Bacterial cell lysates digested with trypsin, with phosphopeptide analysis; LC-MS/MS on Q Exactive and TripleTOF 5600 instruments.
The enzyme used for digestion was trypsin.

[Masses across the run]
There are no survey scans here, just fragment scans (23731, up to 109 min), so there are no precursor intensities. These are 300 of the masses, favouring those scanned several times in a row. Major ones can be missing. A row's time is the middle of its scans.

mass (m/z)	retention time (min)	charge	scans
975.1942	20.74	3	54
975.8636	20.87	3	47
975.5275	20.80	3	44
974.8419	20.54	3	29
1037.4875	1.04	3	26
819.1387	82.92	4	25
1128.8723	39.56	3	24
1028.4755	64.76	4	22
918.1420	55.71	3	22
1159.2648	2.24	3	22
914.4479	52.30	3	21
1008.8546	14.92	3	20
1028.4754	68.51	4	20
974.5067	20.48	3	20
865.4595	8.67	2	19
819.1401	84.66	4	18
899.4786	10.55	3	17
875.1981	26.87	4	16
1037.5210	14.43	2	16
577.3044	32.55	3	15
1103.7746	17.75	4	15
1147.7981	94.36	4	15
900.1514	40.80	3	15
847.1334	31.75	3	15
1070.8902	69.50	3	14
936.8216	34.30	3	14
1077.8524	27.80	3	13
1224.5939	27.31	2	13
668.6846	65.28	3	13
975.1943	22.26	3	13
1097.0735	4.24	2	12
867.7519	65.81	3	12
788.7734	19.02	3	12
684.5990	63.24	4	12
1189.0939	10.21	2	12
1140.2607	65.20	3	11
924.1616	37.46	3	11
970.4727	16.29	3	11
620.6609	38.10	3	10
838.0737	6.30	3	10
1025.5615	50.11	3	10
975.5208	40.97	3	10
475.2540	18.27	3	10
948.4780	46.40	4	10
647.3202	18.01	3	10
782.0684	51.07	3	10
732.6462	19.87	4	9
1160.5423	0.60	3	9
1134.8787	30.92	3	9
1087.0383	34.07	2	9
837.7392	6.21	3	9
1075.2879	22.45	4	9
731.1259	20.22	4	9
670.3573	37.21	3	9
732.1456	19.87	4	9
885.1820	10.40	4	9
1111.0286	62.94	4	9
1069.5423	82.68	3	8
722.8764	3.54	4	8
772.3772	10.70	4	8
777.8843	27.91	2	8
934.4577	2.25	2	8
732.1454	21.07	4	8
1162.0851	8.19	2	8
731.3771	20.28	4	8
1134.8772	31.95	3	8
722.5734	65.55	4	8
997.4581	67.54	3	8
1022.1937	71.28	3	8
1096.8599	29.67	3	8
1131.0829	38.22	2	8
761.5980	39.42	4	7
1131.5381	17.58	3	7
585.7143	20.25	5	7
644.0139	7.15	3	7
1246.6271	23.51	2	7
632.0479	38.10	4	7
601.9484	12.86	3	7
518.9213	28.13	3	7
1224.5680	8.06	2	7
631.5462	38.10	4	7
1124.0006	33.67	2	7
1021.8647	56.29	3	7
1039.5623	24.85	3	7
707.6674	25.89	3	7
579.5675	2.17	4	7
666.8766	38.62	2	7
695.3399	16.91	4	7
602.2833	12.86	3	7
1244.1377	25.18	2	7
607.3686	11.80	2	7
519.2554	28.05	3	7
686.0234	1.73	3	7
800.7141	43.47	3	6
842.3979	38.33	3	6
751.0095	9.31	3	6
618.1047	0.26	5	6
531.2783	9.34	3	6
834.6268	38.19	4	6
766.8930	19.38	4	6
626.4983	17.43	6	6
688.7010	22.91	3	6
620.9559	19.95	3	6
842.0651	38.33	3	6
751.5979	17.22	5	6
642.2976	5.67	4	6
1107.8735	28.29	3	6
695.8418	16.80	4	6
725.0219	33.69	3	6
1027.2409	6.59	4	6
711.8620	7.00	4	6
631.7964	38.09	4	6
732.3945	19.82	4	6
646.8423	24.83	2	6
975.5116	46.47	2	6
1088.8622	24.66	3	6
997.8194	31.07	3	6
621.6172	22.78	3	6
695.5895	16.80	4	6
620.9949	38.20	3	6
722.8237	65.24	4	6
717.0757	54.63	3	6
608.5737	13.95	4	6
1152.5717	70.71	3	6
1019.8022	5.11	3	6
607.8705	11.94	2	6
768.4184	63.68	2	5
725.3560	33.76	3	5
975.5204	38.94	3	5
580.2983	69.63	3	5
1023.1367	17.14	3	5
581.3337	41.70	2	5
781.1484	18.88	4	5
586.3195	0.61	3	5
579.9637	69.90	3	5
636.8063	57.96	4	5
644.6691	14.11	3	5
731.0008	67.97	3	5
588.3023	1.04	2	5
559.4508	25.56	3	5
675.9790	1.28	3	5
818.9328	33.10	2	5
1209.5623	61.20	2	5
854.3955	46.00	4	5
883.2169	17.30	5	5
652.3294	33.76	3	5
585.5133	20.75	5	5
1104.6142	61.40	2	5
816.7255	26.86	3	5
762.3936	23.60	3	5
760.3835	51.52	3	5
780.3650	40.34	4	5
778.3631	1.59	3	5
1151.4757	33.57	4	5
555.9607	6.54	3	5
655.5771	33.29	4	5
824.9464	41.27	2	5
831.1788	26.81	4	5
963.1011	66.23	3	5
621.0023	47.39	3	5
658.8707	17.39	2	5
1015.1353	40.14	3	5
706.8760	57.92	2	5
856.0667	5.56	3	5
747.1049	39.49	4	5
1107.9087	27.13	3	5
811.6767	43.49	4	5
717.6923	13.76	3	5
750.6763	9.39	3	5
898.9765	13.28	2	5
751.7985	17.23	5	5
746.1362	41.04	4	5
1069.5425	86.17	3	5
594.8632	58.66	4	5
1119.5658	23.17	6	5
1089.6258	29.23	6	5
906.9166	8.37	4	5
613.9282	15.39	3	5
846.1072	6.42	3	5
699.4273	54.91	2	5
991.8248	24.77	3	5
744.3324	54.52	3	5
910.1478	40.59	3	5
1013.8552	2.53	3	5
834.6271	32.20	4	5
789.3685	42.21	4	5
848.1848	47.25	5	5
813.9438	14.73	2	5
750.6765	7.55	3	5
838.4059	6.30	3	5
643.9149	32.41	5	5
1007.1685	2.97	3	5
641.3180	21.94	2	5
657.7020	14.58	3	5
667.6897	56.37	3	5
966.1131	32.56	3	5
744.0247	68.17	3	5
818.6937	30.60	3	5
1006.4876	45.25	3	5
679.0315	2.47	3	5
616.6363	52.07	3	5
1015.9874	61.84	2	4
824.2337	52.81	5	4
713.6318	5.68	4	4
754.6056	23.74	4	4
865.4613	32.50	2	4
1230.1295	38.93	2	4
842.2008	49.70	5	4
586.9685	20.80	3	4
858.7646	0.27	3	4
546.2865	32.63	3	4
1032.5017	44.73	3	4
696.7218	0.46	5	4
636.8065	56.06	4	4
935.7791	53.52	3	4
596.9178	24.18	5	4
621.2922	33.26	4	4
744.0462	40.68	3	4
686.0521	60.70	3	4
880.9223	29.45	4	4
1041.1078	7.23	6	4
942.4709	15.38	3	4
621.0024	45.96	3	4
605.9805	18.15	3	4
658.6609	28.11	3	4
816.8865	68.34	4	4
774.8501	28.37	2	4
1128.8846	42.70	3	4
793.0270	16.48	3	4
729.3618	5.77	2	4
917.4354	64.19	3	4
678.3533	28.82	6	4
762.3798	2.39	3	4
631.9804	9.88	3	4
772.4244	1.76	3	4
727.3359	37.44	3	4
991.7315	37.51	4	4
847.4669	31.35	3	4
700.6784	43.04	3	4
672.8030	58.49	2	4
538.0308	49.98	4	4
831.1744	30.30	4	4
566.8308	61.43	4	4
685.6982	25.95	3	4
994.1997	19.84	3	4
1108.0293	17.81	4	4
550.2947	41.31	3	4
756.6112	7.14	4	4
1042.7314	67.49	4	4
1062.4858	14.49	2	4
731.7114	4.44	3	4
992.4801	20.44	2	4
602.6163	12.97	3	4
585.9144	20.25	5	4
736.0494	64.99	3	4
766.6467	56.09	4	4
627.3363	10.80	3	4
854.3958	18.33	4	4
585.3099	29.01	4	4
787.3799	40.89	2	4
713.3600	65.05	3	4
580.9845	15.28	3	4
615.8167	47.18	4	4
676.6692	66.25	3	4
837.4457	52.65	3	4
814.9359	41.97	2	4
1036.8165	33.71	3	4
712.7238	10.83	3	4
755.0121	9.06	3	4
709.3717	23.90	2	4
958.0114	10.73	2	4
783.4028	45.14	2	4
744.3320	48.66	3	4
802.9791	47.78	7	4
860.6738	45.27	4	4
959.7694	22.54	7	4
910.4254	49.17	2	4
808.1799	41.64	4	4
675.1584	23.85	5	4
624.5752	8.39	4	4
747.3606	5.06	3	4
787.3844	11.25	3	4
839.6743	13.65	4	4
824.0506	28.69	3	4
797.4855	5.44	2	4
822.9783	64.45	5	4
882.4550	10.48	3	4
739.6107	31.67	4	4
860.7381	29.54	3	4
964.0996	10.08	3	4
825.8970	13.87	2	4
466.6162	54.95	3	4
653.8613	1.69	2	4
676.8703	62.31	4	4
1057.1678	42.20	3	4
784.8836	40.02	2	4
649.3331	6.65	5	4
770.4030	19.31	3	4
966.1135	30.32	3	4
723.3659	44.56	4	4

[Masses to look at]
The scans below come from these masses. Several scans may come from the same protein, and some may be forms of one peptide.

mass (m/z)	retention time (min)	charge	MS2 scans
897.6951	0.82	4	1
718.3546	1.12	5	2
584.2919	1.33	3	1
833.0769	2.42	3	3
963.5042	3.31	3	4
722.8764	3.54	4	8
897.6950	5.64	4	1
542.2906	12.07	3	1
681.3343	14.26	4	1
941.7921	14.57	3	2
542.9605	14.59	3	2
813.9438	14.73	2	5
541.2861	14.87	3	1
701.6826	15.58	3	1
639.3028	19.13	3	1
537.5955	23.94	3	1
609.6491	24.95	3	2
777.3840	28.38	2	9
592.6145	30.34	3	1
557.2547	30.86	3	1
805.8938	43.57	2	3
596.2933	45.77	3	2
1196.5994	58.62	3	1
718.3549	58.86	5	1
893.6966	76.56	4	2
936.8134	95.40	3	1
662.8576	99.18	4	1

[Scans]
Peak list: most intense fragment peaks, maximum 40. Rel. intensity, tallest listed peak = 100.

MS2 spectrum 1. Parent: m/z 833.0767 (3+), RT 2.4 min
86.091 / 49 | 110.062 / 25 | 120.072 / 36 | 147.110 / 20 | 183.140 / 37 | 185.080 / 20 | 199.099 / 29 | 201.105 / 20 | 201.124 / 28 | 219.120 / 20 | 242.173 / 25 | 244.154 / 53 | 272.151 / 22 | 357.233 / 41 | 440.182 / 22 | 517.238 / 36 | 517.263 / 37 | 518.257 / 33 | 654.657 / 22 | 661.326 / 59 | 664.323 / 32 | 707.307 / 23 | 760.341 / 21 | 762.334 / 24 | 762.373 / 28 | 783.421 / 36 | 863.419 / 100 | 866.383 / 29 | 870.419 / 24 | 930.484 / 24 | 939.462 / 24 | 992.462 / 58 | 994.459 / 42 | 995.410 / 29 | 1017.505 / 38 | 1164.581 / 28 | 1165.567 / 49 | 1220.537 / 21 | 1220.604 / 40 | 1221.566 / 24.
Labelled peaks: 147.110 is y1, 661.326 is y6, 762.373 is y7, 863.419 is y8, 992.462 is y9, 783.421 is b7, 930.484 is b8, 1017.505 is b9, 1164.581 is b10
Candidate: TPLKDEVFSFIDLETTGSC(cam)PIK
Certainty: 45%
Alternative assignments: TPLKDEVFSFIDLETTGSC(cam)PLK - 45%
I/L variants: identical fragment masses.

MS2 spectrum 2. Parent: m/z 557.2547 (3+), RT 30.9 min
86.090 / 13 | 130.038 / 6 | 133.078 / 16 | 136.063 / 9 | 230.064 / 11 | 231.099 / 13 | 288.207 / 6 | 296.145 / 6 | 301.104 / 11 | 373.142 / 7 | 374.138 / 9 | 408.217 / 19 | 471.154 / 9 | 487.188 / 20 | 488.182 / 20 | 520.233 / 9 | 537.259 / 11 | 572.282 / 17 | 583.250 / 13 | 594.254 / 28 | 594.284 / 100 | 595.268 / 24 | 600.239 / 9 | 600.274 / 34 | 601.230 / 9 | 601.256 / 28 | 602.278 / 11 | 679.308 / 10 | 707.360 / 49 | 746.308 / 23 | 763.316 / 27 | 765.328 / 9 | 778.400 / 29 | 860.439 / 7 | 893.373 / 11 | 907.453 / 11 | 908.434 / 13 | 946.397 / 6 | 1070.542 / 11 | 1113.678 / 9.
Labelled peaks: 408.217 is y3, 537.259 is y4, 594.284 is y5, 707.360 is y6, 778.400 is y7, 907.453 is y8, 373.142 is b3, 487.188 is b4, 600.274 is b5, 520.233 is y4-NH3, 583.250 is b5-NH3, 746.308 is b6-NH3, 946.397 is b8-NH3
Candidate: (pyro)-QFNNLYEALGENFK
Certainty: 99%
Alternative assignments: n/a

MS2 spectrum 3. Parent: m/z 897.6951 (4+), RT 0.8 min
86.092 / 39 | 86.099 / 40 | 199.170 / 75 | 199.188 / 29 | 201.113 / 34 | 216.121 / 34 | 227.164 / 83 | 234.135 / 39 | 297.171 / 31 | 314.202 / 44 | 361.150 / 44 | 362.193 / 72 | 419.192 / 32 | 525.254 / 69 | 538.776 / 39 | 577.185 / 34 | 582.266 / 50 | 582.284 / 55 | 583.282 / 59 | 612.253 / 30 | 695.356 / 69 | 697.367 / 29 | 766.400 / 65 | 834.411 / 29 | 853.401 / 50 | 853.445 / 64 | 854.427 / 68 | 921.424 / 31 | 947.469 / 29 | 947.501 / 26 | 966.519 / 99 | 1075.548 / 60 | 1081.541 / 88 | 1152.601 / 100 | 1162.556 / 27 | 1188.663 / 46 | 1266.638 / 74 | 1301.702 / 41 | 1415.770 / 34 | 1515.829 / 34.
Labelled peaks: 525.254 is y5, 582.284 is y6, 695.356 is y7, 766.400 is y8, 853.445 is y9, 966.519 is y10, 1081.541 is y11, 1152.601 is y12, 1266.638 is y13, 314.202 is b3, 86.099 is L/I immonium
Candidate: IISM(ox)SPPSSGGTHLIQILNVMENADLSALGYGASK
Certainty: 30%
Alternative assignments: IISMSPPSSGGTHLIQILNVM(ox)ENADLSALGYGASK - 30%
Localization is not certain.

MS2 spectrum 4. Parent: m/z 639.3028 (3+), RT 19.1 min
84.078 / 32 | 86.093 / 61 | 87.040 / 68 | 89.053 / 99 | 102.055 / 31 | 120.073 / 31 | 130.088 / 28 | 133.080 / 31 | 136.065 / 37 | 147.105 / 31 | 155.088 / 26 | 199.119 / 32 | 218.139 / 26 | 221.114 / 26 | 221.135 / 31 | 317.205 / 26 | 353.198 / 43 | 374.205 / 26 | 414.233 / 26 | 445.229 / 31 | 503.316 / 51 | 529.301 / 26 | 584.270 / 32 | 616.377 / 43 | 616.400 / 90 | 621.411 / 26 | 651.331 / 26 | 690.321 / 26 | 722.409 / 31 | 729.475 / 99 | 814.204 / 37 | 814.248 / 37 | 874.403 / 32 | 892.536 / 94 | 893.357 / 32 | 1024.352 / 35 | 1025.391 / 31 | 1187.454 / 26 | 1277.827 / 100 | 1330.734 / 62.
Labelled peaks: 503.316 is y5, 616.400 is y6, 729.475 is y7, 892.536 is y8, 616.377 is y11++, 814.248 is b6, 1187.454 is b9, 130.088 is y1-NH3, 374.205 is int. PLY, 102.055 is E immonium
Candidate: MC(cam)DYDEPLYLISVVAK
Certainty: 90%
Alternative assignments: n/a

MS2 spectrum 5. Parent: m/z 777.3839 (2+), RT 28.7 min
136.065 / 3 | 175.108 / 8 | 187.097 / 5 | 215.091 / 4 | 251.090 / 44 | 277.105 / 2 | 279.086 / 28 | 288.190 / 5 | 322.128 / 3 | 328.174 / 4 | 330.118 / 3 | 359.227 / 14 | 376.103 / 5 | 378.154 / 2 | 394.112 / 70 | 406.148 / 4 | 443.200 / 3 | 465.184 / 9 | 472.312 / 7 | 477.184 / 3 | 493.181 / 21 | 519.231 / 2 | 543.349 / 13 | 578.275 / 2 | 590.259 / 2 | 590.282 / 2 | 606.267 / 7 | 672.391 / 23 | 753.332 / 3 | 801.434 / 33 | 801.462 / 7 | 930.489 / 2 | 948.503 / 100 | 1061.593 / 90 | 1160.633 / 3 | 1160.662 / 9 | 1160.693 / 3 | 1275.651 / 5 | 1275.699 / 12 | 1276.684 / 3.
Labelled peaks: 472.312 is y4, 543.349 is y5, 672.391 is y6, 801.434 is y7, 948.503 is y8, 1061.593 is y9, 1160.662 is y10, 1275.699 is y11, 394.112 is b3, 493.181 is b4, 606.267 is b5, 753.332 is b6, 930.489 is y8-H2O, 376.103 is b3-H2O, 578.275 is a5
Candidate: DYDVLFEEAIALR
Certainty: 99%
Alternative assignments: n/a

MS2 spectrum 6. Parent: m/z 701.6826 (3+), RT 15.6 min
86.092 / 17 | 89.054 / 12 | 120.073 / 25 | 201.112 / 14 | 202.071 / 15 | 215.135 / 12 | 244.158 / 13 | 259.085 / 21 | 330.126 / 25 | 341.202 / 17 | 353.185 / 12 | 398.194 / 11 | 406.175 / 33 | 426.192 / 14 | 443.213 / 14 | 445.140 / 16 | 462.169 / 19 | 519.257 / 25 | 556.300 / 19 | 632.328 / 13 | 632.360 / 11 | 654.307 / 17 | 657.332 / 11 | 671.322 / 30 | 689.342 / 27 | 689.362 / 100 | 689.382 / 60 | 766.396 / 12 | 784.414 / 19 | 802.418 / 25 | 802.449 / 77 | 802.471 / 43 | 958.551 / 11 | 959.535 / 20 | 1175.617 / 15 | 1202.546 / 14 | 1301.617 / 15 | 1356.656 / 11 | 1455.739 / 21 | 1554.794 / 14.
Labelled peaks: 632.360 is y5, 689.382 is y6, 802.471 is y7, 958.551 is y9, 1175.617 is y11, 556.300 is b6, 784.414 is b8, 1202.546 is b13, 1301.617 is b14, 426.192 is b5-NH3, 654.307 is b7-NH3, 766.396 is b8-H2O
Candidate: NSGAILDIGSGC(cam)GVLGLLC(cam)AR
Certainty: 90%
Alternative assignments: n/a

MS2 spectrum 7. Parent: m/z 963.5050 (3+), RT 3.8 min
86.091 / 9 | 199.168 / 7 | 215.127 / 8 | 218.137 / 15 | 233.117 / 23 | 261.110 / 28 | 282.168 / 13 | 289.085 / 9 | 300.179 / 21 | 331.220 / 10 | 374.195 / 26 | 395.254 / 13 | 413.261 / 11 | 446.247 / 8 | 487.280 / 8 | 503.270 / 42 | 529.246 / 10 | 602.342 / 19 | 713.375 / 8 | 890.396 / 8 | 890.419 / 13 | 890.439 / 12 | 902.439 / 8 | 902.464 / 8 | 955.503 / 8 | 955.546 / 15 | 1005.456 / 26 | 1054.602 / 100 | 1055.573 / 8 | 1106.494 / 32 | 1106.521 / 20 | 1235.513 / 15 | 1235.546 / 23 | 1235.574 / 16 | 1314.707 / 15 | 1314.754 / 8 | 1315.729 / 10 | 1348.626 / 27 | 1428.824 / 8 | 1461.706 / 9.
Labelled peaks: 503.270 is y5, 602.342 is y6, 890.439 is y8, 1005.456 is y9, 1106.521 is y10, 1235.546 is y11, 1348.626 is y12, 1461.706 is y13, 955.546 is b9, 1054.602 is b10, 1314.707 is b12, 713.375 is y7-NH3, 395.254 is b4-H2O
Candidate: VVTLIGKDEVPYLILETDC(cam)QVGDIAK
Certainty: 90%
Alternative assignments: n/a

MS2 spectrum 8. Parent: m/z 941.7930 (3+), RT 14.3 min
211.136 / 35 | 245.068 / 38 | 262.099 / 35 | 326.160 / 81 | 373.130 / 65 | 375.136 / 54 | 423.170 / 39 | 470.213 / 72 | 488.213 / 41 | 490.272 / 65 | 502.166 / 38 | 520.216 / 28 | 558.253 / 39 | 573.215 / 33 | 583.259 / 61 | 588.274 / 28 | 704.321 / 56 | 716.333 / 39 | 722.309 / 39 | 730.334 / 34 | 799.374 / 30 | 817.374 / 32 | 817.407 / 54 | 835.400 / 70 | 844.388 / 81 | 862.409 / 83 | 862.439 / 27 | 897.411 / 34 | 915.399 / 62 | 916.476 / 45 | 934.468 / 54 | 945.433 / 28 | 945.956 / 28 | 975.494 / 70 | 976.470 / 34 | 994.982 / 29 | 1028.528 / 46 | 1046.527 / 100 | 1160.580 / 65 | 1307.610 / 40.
Labelled peaks: 862.409 is y7, 975.494 is y8, 1046.527 is y9, 1160.580 is y10, 994.982 is y17++, 835.400 is b8, 934.468 is b9, 588.274 is y5-NH3, 716.333 is y6-NH3, 844.388 is y7-H2O, 1028.528 is y9-H2O, 470.213 is b5-H2O, 704.321 is b7-H2O, 817.407 is b8-H2O, 916.476 is b9-H2O, 373.130 is int. DEQ, 730.334 is int. PIDEQF
Candidate: TASDIYALVPIDEQFNAIEQDEITK
Certainty: 60%
Alternative assignments: n/a

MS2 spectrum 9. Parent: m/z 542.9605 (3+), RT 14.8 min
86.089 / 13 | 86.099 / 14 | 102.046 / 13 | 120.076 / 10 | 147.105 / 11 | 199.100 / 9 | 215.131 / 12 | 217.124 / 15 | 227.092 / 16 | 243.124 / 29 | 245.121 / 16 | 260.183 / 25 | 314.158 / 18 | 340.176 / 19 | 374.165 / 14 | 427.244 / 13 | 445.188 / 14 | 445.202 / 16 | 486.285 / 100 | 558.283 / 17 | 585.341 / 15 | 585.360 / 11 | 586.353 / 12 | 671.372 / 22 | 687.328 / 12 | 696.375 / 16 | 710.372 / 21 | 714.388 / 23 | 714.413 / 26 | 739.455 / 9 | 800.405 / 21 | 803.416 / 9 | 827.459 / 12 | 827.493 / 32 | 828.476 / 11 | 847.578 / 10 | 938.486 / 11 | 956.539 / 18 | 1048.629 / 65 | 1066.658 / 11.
Labelled peaks: 486.285 is y4, 585.360 is y5, 714.413 is y6, 827.493 is y7, 956.539 is y8, 671.372 is b6
Candidate: MLEALLELEVPEIK
Certainty: 90%
Alternative assignments: n/a

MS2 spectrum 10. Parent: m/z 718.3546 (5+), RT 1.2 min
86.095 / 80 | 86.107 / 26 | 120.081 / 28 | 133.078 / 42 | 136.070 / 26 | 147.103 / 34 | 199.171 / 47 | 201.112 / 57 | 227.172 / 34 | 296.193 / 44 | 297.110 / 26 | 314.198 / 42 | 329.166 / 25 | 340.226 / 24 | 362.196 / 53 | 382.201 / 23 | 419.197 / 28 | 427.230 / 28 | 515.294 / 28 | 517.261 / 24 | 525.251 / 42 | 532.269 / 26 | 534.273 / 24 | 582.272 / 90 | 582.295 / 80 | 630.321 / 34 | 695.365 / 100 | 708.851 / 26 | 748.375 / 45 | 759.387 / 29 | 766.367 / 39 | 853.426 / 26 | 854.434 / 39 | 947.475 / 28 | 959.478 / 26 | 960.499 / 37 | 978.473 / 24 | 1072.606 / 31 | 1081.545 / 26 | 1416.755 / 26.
Labelled peaks: 362.196 is y4, 582.295 is y6, 695.365 is y7, 853.426 is y9, 427.230 is y9++, 1081.545 is y11, 227.172 is b2, 532.269 is y11-H2O++, 296.193 is b3-H2O, 86.095 is L/I immonium
Candidate: IISMSPPSSGGTHLIQILNVM(ox)ENADLSALGYGASK
Certainty: 60%
Alternative assignments: n/a

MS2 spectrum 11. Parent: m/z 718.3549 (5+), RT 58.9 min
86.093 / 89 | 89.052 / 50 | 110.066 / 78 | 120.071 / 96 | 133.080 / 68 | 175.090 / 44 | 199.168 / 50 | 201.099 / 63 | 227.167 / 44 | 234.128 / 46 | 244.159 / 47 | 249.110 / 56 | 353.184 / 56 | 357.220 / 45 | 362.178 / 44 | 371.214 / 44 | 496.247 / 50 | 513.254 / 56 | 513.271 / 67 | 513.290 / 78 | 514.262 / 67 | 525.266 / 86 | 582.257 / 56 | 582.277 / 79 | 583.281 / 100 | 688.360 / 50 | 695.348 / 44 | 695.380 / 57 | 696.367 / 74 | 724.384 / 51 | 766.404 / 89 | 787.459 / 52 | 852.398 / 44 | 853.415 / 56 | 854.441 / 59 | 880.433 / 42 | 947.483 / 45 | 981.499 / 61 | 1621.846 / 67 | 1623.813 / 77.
Labelled peaks: 525.266 is y5, 582.277 is y6, 695.380 is y7, 766.404 is y8, 514.262 is b5-H2O, 86.093 is L/I immonium
Candidate: IISMSPPSSGGTHLIQILNVM(ox)ENADLSALGYGASK
Certainty: 40%
Alternative assignments: IISM(ox)SPPSSGGTHLIQILNVMENADLSALGYGASK - 15%
Localization is not certain.

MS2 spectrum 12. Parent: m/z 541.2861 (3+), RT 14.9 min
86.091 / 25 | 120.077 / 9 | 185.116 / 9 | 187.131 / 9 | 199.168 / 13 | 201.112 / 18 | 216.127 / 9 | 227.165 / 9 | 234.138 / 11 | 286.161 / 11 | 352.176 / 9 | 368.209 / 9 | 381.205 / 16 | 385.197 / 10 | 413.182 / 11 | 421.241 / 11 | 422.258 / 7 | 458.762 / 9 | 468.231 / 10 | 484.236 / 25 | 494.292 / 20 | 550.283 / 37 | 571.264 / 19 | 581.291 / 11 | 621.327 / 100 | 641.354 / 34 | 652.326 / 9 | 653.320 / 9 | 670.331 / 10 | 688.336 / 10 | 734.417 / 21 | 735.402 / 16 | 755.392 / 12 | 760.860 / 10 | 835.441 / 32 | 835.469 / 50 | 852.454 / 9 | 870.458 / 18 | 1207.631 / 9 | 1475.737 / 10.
Labelled peaks: 621.327 is y5, 734.417 is y6, 835.469 is y7, 458.762 is y8-H2O++, 484.236 is b5-H2O, 571.264 is b6-H2O, 670.331 is b7-H2O, 870.458 is b9-H2O
Candidate: ETSLASVVTIAEVFR
Certainty: 60%
Alternative assignments: n/a

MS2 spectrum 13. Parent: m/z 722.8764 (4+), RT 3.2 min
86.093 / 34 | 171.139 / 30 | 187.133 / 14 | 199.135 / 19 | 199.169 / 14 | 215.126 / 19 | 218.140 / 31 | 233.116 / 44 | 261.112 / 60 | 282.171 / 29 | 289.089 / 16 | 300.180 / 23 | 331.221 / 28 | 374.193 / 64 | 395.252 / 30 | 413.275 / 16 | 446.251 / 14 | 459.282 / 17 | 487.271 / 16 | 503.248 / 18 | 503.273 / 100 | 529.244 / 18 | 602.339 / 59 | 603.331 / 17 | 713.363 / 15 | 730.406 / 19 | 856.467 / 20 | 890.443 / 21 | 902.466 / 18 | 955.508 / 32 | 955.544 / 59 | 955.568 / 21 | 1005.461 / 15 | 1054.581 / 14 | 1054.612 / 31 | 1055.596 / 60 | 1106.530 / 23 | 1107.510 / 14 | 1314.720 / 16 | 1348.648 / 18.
Same neutral mass as scan 7, at another charge. Recurring here: scan 7's b10, b12, y5, y6, y8, y9, y10 and y12.
Labelled peaks: 503.273 is y5, 602.339 is y6, 730.406 is y7, 890.443 is y8, 1005.461 is y9, 1106.530 is y10, 1348.648 is y12, 413.275 is b4, 955.544 is b9, 1054.612 is b10, 1314.720 is b12
Candidate: VVTLIGKDEVPYLILETDC(cam)QVGDIAK
Certainty: 90%
Alternative assignments: n/a

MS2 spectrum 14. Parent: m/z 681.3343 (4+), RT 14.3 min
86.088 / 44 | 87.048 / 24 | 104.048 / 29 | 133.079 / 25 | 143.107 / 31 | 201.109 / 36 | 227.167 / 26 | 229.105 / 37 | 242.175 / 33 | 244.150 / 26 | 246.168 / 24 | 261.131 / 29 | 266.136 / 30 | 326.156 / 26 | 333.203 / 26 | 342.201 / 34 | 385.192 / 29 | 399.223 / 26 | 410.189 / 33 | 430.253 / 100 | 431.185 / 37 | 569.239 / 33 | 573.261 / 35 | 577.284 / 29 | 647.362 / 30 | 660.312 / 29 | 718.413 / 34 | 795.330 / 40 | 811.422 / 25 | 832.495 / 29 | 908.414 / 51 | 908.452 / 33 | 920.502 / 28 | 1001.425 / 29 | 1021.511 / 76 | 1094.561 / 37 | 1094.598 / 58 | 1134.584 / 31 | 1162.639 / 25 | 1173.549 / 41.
Labelled peaks: 920.502 is y8, 1162.639 is y10, 569.239 is b6-H2O
Candidate: GGVNVC(cam)LASMLTGYHIEFETIPSVK
Certainty: 60%
Alternative assignments: n/a

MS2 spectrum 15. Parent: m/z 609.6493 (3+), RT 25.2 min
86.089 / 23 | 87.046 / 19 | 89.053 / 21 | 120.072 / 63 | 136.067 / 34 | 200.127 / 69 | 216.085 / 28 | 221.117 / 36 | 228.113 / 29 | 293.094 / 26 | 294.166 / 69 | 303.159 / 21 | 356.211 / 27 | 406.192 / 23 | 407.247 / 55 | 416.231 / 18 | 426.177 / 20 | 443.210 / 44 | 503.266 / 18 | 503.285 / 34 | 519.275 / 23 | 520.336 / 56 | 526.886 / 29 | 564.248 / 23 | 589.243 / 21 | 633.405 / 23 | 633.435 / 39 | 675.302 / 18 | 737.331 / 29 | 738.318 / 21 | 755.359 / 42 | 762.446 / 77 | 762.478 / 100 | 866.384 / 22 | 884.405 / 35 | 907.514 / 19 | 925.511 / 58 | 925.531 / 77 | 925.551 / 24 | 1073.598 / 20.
Labelled peaks: 633.435 is y5, 762.478 is y6, 925.531 is y7, 755.359 is b7, 907.514 is y7-H2O
Candidate: NLNTPTNFYELILFK
Certainty: 90%
Alternative assignments: n/a

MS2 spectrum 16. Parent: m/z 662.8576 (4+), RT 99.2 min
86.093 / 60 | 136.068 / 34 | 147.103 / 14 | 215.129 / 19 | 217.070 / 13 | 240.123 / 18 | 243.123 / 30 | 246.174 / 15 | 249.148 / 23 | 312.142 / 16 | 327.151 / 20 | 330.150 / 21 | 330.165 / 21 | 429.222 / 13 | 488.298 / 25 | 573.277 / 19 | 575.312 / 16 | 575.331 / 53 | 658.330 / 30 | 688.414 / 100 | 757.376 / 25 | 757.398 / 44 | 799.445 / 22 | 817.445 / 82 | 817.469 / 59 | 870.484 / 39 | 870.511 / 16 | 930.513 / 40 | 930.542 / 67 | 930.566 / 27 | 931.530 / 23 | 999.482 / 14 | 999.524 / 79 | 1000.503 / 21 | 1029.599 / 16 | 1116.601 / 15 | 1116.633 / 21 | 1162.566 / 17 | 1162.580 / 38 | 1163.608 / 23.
Labelled peaks: 246.174 is y2, 488.298 is y4, 575.331 is y5, 688.414 is y6, 817.445 is y7, 930.542 is y8, 1029.599 is y9, 1116.633 is y10, 658.330 is b6, 757.398 is b7, 870.484 is b8, 999.524 is b9, 1162.580 is b10, 799.445 is y7-H2O, 573.277 is b10-NH3++, 86.093 is L/I immonium
Candidate: AISKEEVLEYIGSLSVLELSELVK
Certainty: 90%
Alternative assignments: n/a

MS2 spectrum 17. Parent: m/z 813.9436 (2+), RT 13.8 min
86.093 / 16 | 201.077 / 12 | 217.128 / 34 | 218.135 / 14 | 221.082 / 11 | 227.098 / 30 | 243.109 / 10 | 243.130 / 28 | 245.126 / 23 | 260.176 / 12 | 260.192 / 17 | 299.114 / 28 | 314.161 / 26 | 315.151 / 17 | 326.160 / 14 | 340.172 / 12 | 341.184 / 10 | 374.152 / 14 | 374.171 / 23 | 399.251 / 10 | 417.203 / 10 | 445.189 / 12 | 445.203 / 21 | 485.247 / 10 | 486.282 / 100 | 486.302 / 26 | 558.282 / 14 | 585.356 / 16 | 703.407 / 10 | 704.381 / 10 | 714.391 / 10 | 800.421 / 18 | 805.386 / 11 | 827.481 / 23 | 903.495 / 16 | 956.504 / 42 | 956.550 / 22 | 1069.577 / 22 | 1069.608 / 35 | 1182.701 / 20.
Labelled peaks: 260.192 is y2, 486.302 is y4, 585.356 is y5, 714.391 is y6, 827.481 is y7, 956.504 is y8, 1069.608 is y9, 1182.701 is y10, 245.126 is b2, 374.171 is b3, 445.203 is b4, 558.282 is b5, 800.421 is b7, 86.093 is L/I immonium
Candidate: MLEALLELEVPEIK
Certainty: 99%
Alternative assignments: n/a

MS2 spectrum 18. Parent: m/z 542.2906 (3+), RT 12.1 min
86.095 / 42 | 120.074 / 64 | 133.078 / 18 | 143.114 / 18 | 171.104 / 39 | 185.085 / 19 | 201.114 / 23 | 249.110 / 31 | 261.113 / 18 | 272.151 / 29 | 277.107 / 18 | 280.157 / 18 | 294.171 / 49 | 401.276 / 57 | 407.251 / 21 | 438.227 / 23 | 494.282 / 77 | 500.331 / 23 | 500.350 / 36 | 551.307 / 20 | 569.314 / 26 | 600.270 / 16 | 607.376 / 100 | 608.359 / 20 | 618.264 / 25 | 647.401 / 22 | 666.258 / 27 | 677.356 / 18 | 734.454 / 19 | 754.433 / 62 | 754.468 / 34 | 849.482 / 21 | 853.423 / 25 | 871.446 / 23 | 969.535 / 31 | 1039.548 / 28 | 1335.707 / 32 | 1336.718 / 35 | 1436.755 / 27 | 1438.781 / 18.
Labelled peaks: 607.376 is y5, 969.535 is y8, 871.446 is b9, 1039.548 is y9-NH3, 1335.707 is y12-H2O, 1336.718 is y12-NH3, 1436.755 is y13-H2O, 438.227 is b5-H2O, 86.095 is L/I immonium
Candidate: VATPSLSNTFISLFK
Certainty: 60%
Alternative assignments: n/a

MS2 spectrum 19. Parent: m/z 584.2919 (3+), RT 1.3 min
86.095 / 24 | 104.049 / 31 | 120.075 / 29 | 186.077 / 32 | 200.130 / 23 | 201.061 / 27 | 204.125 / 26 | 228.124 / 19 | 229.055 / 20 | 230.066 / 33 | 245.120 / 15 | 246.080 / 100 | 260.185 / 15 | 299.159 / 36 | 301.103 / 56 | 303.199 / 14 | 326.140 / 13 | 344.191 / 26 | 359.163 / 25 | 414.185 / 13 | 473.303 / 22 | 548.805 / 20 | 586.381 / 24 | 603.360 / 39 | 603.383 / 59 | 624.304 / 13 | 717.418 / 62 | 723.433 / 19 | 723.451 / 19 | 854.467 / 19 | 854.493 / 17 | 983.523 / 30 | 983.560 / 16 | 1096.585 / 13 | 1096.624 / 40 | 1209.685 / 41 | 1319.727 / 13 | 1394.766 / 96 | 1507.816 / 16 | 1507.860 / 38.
Labelled peaks: 603.383 is y5, 717.418 is y6, 86.095 is L/I immonium
Candidate: NDAIGTFDSLNPFVLK
Certainty: 60%
Alternative assignments: n/a
Likely also present: MNIGQILEMHLGLVGK (3+), giving 723.451 is y7, 854.493 is y8, 1096.624 is y10, 1507.860 is y14

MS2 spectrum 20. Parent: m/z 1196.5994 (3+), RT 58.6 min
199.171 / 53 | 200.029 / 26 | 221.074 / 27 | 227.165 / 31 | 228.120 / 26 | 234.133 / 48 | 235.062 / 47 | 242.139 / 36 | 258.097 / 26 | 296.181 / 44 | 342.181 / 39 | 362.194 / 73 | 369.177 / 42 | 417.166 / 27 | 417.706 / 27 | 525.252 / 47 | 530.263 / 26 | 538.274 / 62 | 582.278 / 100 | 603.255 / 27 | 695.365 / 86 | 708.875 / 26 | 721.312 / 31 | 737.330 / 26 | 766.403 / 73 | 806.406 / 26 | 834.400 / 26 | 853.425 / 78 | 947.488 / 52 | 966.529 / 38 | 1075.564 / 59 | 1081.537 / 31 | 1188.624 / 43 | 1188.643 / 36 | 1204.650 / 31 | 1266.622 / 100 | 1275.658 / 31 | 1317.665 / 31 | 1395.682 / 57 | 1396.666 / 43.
Labelled peaks: 362.194 is y4, 525.252 is y5, 582.278 is y6, 695.365 is y7, 766.403 is y8, 853.425 is y9, 966.529 is y10, 1081.537 is y11, 1266.622 is y13, 1395.682 is y14, 530.263 is b5-H2O, 1317.665 is b14-CH4SO
Candidate: IISM(ox)SPPSSGGTHLIQILNVMENADLSALGYGASK
Certainty: 55%
Alternative assignments: n/a

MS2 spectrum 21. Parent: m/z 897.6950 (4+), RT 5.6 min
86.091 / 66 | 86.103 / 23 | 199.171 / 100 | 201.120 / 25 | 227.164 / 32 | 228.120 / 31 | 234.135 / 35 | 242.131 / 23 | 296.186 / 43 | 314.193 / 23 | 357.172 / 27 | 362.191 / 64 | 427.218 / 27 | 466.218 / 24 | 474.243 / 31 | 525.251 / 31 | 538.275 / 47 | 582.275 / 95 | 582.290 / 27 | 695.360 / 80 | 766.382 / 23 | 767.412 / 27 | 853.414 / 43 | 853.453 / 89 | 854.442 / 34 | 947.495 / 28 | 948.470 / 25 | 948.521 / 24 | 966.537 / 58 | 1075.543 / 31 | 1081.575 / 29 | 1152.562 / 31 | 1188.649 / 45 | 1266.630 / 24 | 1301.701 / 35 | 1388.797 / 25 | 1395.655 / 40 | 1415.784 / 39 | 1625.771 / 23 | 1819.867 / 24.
Labelled peaks: 582.290 is y6, 695.360 is y7, 853.453 is y9, 427.218 is y9++, 966.537 is y10, 1152.562 is y12, 1266.630 is y13, 1395.655 is y14, 1625.771 is y16, 948.521 is y10-H2O
Candidate: IISM(ox)SPPSSGGTHLIQILNVMENADLSALGYGASK
Certainty: 45%
Alternative assignments: IISMSPPSSGGTHLIQILNVM(ox)ENADLSALGYGASK - 15%
Localization is not certain.

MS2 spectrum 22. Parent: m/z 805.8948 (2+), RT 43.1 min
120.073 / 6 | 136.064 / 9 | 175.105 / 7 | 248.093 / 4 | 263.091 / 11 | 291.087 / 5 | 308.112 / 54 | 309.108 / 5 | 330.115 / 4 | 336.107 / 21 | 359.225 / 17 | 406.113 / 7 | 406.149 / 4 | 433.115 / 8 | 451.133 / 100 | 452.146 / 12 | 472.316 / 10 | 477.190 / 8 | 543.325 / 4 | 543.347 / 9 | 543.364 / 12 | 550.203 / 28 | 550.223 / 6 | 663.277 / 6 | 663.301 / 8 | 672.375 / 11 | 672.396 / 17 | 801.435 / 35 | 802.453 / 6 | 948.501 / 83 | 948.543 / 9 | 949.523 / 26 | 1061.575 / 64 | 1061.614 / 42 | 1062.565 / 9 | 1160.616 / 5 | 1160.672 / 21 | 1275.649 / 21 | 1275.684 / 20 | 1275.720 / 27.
Labelled peaks: 472.316 is y4, 543.364 is y5, 672.396 is y6, 801.435 is y7, 948.501 is y8, 1061.614 is y9, 1160.672 is y10, 1275.684 is y11, 550.223 is b4, 663.301 is b5
Candidate: (cam)-DYDVLFEEAIALR
Certainty: 45%
Alternative assignments: D(cam)YDVLFEEAIALR - 20%
Localization is not certain.

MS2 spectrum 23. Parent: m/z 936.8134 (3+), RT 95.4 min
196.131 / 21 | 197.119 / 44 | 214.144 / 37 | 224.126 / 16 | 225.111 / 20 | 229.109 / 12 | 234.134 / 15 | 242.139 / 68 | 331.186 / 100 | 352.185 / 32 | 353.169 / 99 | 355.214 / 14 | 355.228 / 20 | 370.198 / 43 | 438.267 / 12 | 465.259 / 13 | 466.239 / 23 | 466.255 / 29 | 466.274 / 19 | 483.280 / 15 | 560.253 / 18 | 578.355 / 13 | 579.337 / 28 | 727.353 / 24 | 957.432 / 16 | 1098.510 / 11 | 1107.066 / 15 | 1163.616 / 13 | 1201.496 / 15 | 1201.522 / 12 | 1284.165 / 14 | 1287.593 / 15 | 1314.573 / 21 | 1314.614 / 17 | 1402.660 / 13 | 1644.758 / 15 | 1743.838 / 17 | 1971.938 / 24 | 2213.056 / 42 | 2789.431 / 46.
Labelled peaks: 1287.593 is y11, 1402.660 is y12, 1644.758 is y14, 1743.838 is y15, 1971.938 is y17, 2213.056 is y19, 1107.066 is y19++, 1284.165 is y22++, 466.274 is b4-NH3, 578.355 is b5-H2O
Candidate: QLQLIQLVEVLEDDDERLVNDPSK
Certainty: 90%
Alternative assignments: n/a

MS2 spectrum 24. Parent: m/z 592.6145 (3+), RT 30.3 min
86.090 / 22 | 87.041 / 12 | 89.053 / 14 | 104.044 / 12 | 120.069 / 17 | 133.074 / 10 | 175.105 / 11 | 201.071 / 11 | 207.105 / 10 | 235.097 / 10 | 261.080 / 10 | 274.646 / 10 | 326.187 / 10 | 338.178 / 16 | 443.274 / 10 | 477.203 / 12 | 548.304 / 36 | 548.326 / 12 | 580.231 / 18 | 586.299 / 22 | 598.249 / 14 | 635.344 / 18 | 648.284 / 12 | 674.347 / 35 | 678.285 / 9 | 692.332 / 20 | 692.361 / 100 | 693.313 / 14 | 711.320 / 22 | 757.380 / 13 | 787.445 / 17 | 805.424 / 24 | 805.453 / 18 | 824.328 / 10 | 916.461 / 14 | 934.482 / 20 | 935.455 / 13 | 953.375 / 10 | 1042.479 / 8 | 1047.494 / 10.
Labelled peaks: 338.178 is y2, 548.326 is y4, 635.344 is y5, 692.361 is y6, 805.453 is y7, 934.482 is y8, 598.249 is b5, 711.320 is b6, 674.347 is y6-H2O, 787.445 is y7-H2O, 916.461 is y8-H2O, 580.231 is b5-H2O, 693.313 is b6-H2O
Candidate: FSFDTIMELGSPIYR
Certainty: 50%
Alternative assignments: FSFDTIMELGSPLYR - 50%
I/L variants: identical fragment masses.

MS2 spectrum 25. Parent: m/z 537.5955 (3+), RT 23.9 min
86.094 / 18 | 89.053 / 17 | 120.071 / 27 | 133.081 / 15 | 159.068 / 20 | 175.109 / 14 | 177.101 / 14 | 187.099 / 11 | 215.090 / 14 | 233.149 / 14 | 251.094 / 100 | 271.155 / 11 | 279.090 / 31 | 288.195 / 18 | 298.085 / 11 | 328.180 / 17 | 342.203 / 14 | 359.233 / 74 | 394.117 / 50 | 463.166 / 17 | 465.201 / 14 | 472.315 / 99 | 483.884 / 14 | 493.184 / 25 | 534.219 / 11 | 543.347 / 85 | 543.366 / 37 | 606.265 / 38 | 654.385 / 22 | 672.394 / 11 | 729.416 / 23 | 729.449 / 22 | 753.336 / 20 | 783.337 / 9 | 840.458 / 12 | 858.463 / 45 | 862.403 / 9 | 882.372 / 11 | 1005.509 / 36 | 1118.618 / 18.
Labelled peaks: 288.195 is y2, 359.233 is y3, 472.315 is y4, 543.366 is y5, 672.394 is y6, 858.463 is y7, 1005.509 is y8, 1118.618 is y9, 279.090 is b2, 394.117 is b3, 493.184 is b4, 606.265 is b5, 753.336 is b6, 342.203 is y3-NH3, 654.385 is y6-H2O, 840.458 is y7-H2O, 328.180 is int. DVL, 86.094 is L/I immonium
Candidate: DYDVLFE(cam)EAIALR
Certainty: 35%
Alternative assignments: DYDVLFEE(cam)AIALR - 35%
Localization is not certain.

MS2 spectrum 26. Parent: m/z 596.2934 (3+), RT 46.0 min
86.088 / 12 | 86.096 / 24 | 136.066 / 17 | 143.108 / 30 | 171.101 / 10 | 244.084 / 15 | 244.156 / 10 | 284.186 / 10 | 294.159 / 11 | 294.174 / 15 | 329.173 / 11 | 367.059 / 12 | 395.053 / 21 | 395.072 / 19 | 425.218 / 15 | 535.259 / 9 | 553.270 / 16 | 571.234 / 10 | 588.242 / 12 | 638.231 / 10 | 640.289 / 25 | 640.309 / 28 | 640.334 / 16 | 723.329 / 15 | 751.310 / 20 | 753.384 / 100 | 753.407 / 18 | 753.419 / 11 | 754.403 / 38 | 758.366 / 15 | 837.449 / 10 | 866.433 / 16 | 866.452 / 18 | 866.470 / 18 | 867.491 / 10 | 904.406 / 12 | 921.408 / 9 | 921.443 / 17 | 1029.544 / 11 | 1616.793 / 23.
Labelled peaks: 425.218 is y3, 553.270 is y4, 640.309 is y5, 753.407 is y6, 866.470 is y7, 1029.544 is y8, 1616.793 is y14, 758.366 is b8, 921.443 is b9, 904.406 is b9-NH3, 86.096 is L/I immonium
Candidate: GILN(deam)GTSNYILSQMFK
Certainty: 75%
Alternative assignments: GILNGTSN(deam)YILSQMFK - 5%
Localization is not certain.

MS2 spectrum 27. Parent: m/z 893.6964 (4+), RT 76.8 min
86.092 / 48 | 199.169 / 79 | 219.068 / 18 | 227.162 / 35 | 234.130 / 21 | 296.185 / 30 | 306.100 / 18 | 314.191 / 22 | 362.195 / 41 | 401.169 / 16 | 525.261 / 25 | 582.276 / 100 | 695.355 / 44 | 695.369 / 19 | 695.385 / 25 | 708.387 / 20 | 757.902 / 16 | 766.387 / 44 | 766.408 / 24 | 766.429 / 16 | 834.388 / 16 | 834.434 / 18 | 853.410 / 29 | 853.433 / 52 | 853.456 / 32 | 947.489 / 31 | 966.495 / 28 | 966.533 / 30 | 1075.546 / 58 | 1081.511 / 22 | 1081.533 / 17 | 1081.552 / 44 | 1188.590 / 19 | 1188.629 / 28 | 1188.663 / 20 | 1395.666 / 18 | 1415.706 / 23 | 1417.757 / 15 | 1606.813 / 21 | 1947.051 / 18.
Labelled peaks: 525.261 is y5, 695.369 is y7, 766.408 is y8, 853.433 is y9, 966.533 is y10, 1081.552 is y11, 1395.666 is y14, 853.456 is y24+++, 1606.813 is b16, 1947.051 is b19, 708.387 is b7-H2O
Candidate: IISMSPPSSGGTHLIQILNVMENADLSALGYGASK
Certainty: 90%
Alternative assignments: n/a

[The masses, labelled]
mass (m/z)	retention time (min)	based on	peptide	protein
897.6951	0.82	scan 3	IISM(ox)SPPSSGGTHLIQILNVMENADLSALGYGASK (only a guess)	a variant or close relative of Glutathione hydrolase proenzyme (A0A1Q9JC25), if the peptide is right
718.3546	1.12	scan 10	IISMSPPSSGGTHLIQILNVM(ox)ENADLSALGYGASK (uncertain)	a variant or close relative of Glutathione hydrolase proenzyme (A0A1Q9JC25), if the peptide is right
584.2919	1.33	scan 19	NDAIGTFDSLNPFVLK (uncertain)	a variant or close relative of ABC transporter substrate-binding protein (A0AB37UZZ7), if the peptide is right
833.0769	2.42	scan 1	TPLKDEVFSFIDLETTGSC(cam)PIK (I or L uncertain)	3'-5' exonuclease (A0AAC8SBI1)
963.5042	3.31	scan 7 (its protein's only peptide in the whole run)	VVTLIGKDEVPYLILETDC(cam)QVGDIAK	Uncharacterized protein (A0AAE7TRD6) (rests on one peptide)
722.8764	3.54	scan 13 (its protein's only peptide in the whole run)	VVTLIGKDEVPYLILETDC(cam)QVGDIAK	Uncharacterized protein (A0AAE7TRD6) (rests on one peptide)
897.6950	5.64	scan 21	IISM(ox)SPPSSGGTHLIQILNVMENADLSALGYGASK (only a guess)	a variant or close relative of Glutathione hydrolase proenzyme (A0A1Q9JC25), if the peptide is right
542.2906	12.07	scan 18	VATPSLSNTFISLFK (uncertain)	Amino acid ABC transporter permease (A0AAW8XF69), if the peptide is right
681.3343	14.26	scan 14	GGVNVC(cam)LASMLTGYHIEFETIPSVK (uncertain)	nusA, if the peptide is right
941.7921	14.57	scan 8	TASDIYALVPIDEQFNAIEQDEITK (uncertain)	RNA polymerase sigma factor FliA (A0AAE7ANX7), if the peptide is right
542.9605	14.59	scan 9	MLEALLELEVPEIK	nusA
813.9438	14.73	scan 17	MLEALLELEVPEIK	nusA
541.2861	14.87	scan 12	ETSLASVVTIAEVFR (uncertain)	Amino acid ABC transporter permease (A0AAW8XF69), if the peptide is right
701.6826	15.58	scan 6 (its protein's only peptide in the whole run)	NSGAILDIGSGC(cam)GVLGLLC(cam)AR	tRNA1(Val) (Adenine(37)-N6)-methyltransferase (A0AAW9KTC4) (rests on one peptide)
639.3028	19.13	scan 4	MC(cam)DYDEPLYLISVVAK	MerR family transcriptional regulator (A0A0B2EBM6)
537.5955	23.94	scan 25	DYDVLFE(cam)EAIALR (only a guess)	ahpC, if the peptide is right
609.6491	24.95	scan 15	NLNTPTNFYELILFK	MerR family transcriptional regulator (A0A0B2EBM6)
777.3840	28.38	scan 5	DYDVLFEEAIALR	ahpC
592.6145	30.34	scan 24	FSFDTIMELGSPIYR (I or L uncertain)	ABC transporter substrate-binding protein (A0AB37UZZ7)
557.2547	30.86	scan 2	(pyro)-QFNNLYEALGENFK	ygiC
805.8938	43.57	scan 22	(cam)-DYDVLFEEAIALR (only a guess)	ahpC, if the peptide is right
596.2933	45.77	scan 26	GILN(deam)GTSNYILSQMFK (uncertain)	hom, if the peptide is right
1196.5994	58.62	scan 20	IISM(ox)SPPSSGGTHLIQILNVMENADLSALGYGASK (uncertain)	a variant or close relative of Glutathione hydrolase proenzyme (A0A1Q9JC25), if the peptide is right
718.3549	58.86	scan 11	IISMSPPSSGGTHLIQILNVM(ox)ENADLSALGYGASK (only a guess)	a variant or close relative of Glutathione hydrolase proenzyme (A0A1Q9JC25), if the peptide is right
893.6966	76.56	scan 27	IISMSPPSSGGTHLIQILNVMENADLSALGYGASK	a variant or close relative of Glutathione hydrolase proenzyme (A0A1Q9JC25)
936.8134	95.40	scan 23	QLQLIQLVEVLEDDDERLVNDPSK	a variant or close relative of nusA
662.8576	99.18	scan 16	AISKEEVLEYIGSLSVLELSELVK	rplL

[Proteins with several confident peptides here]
- Scans 4 and 15: 2 peptides of MerR family transcriptional regulator (ECC12_01440, A0A0B2EBM6). These scans cover residues 1-16 and 108-122 of its 123 residues.
- Scans 9, 17 and 23: 2 peptides of Transcription termination/antitermination protein NusA (nusA, P55977) or of its close relatives. Scan 14 may belong here too.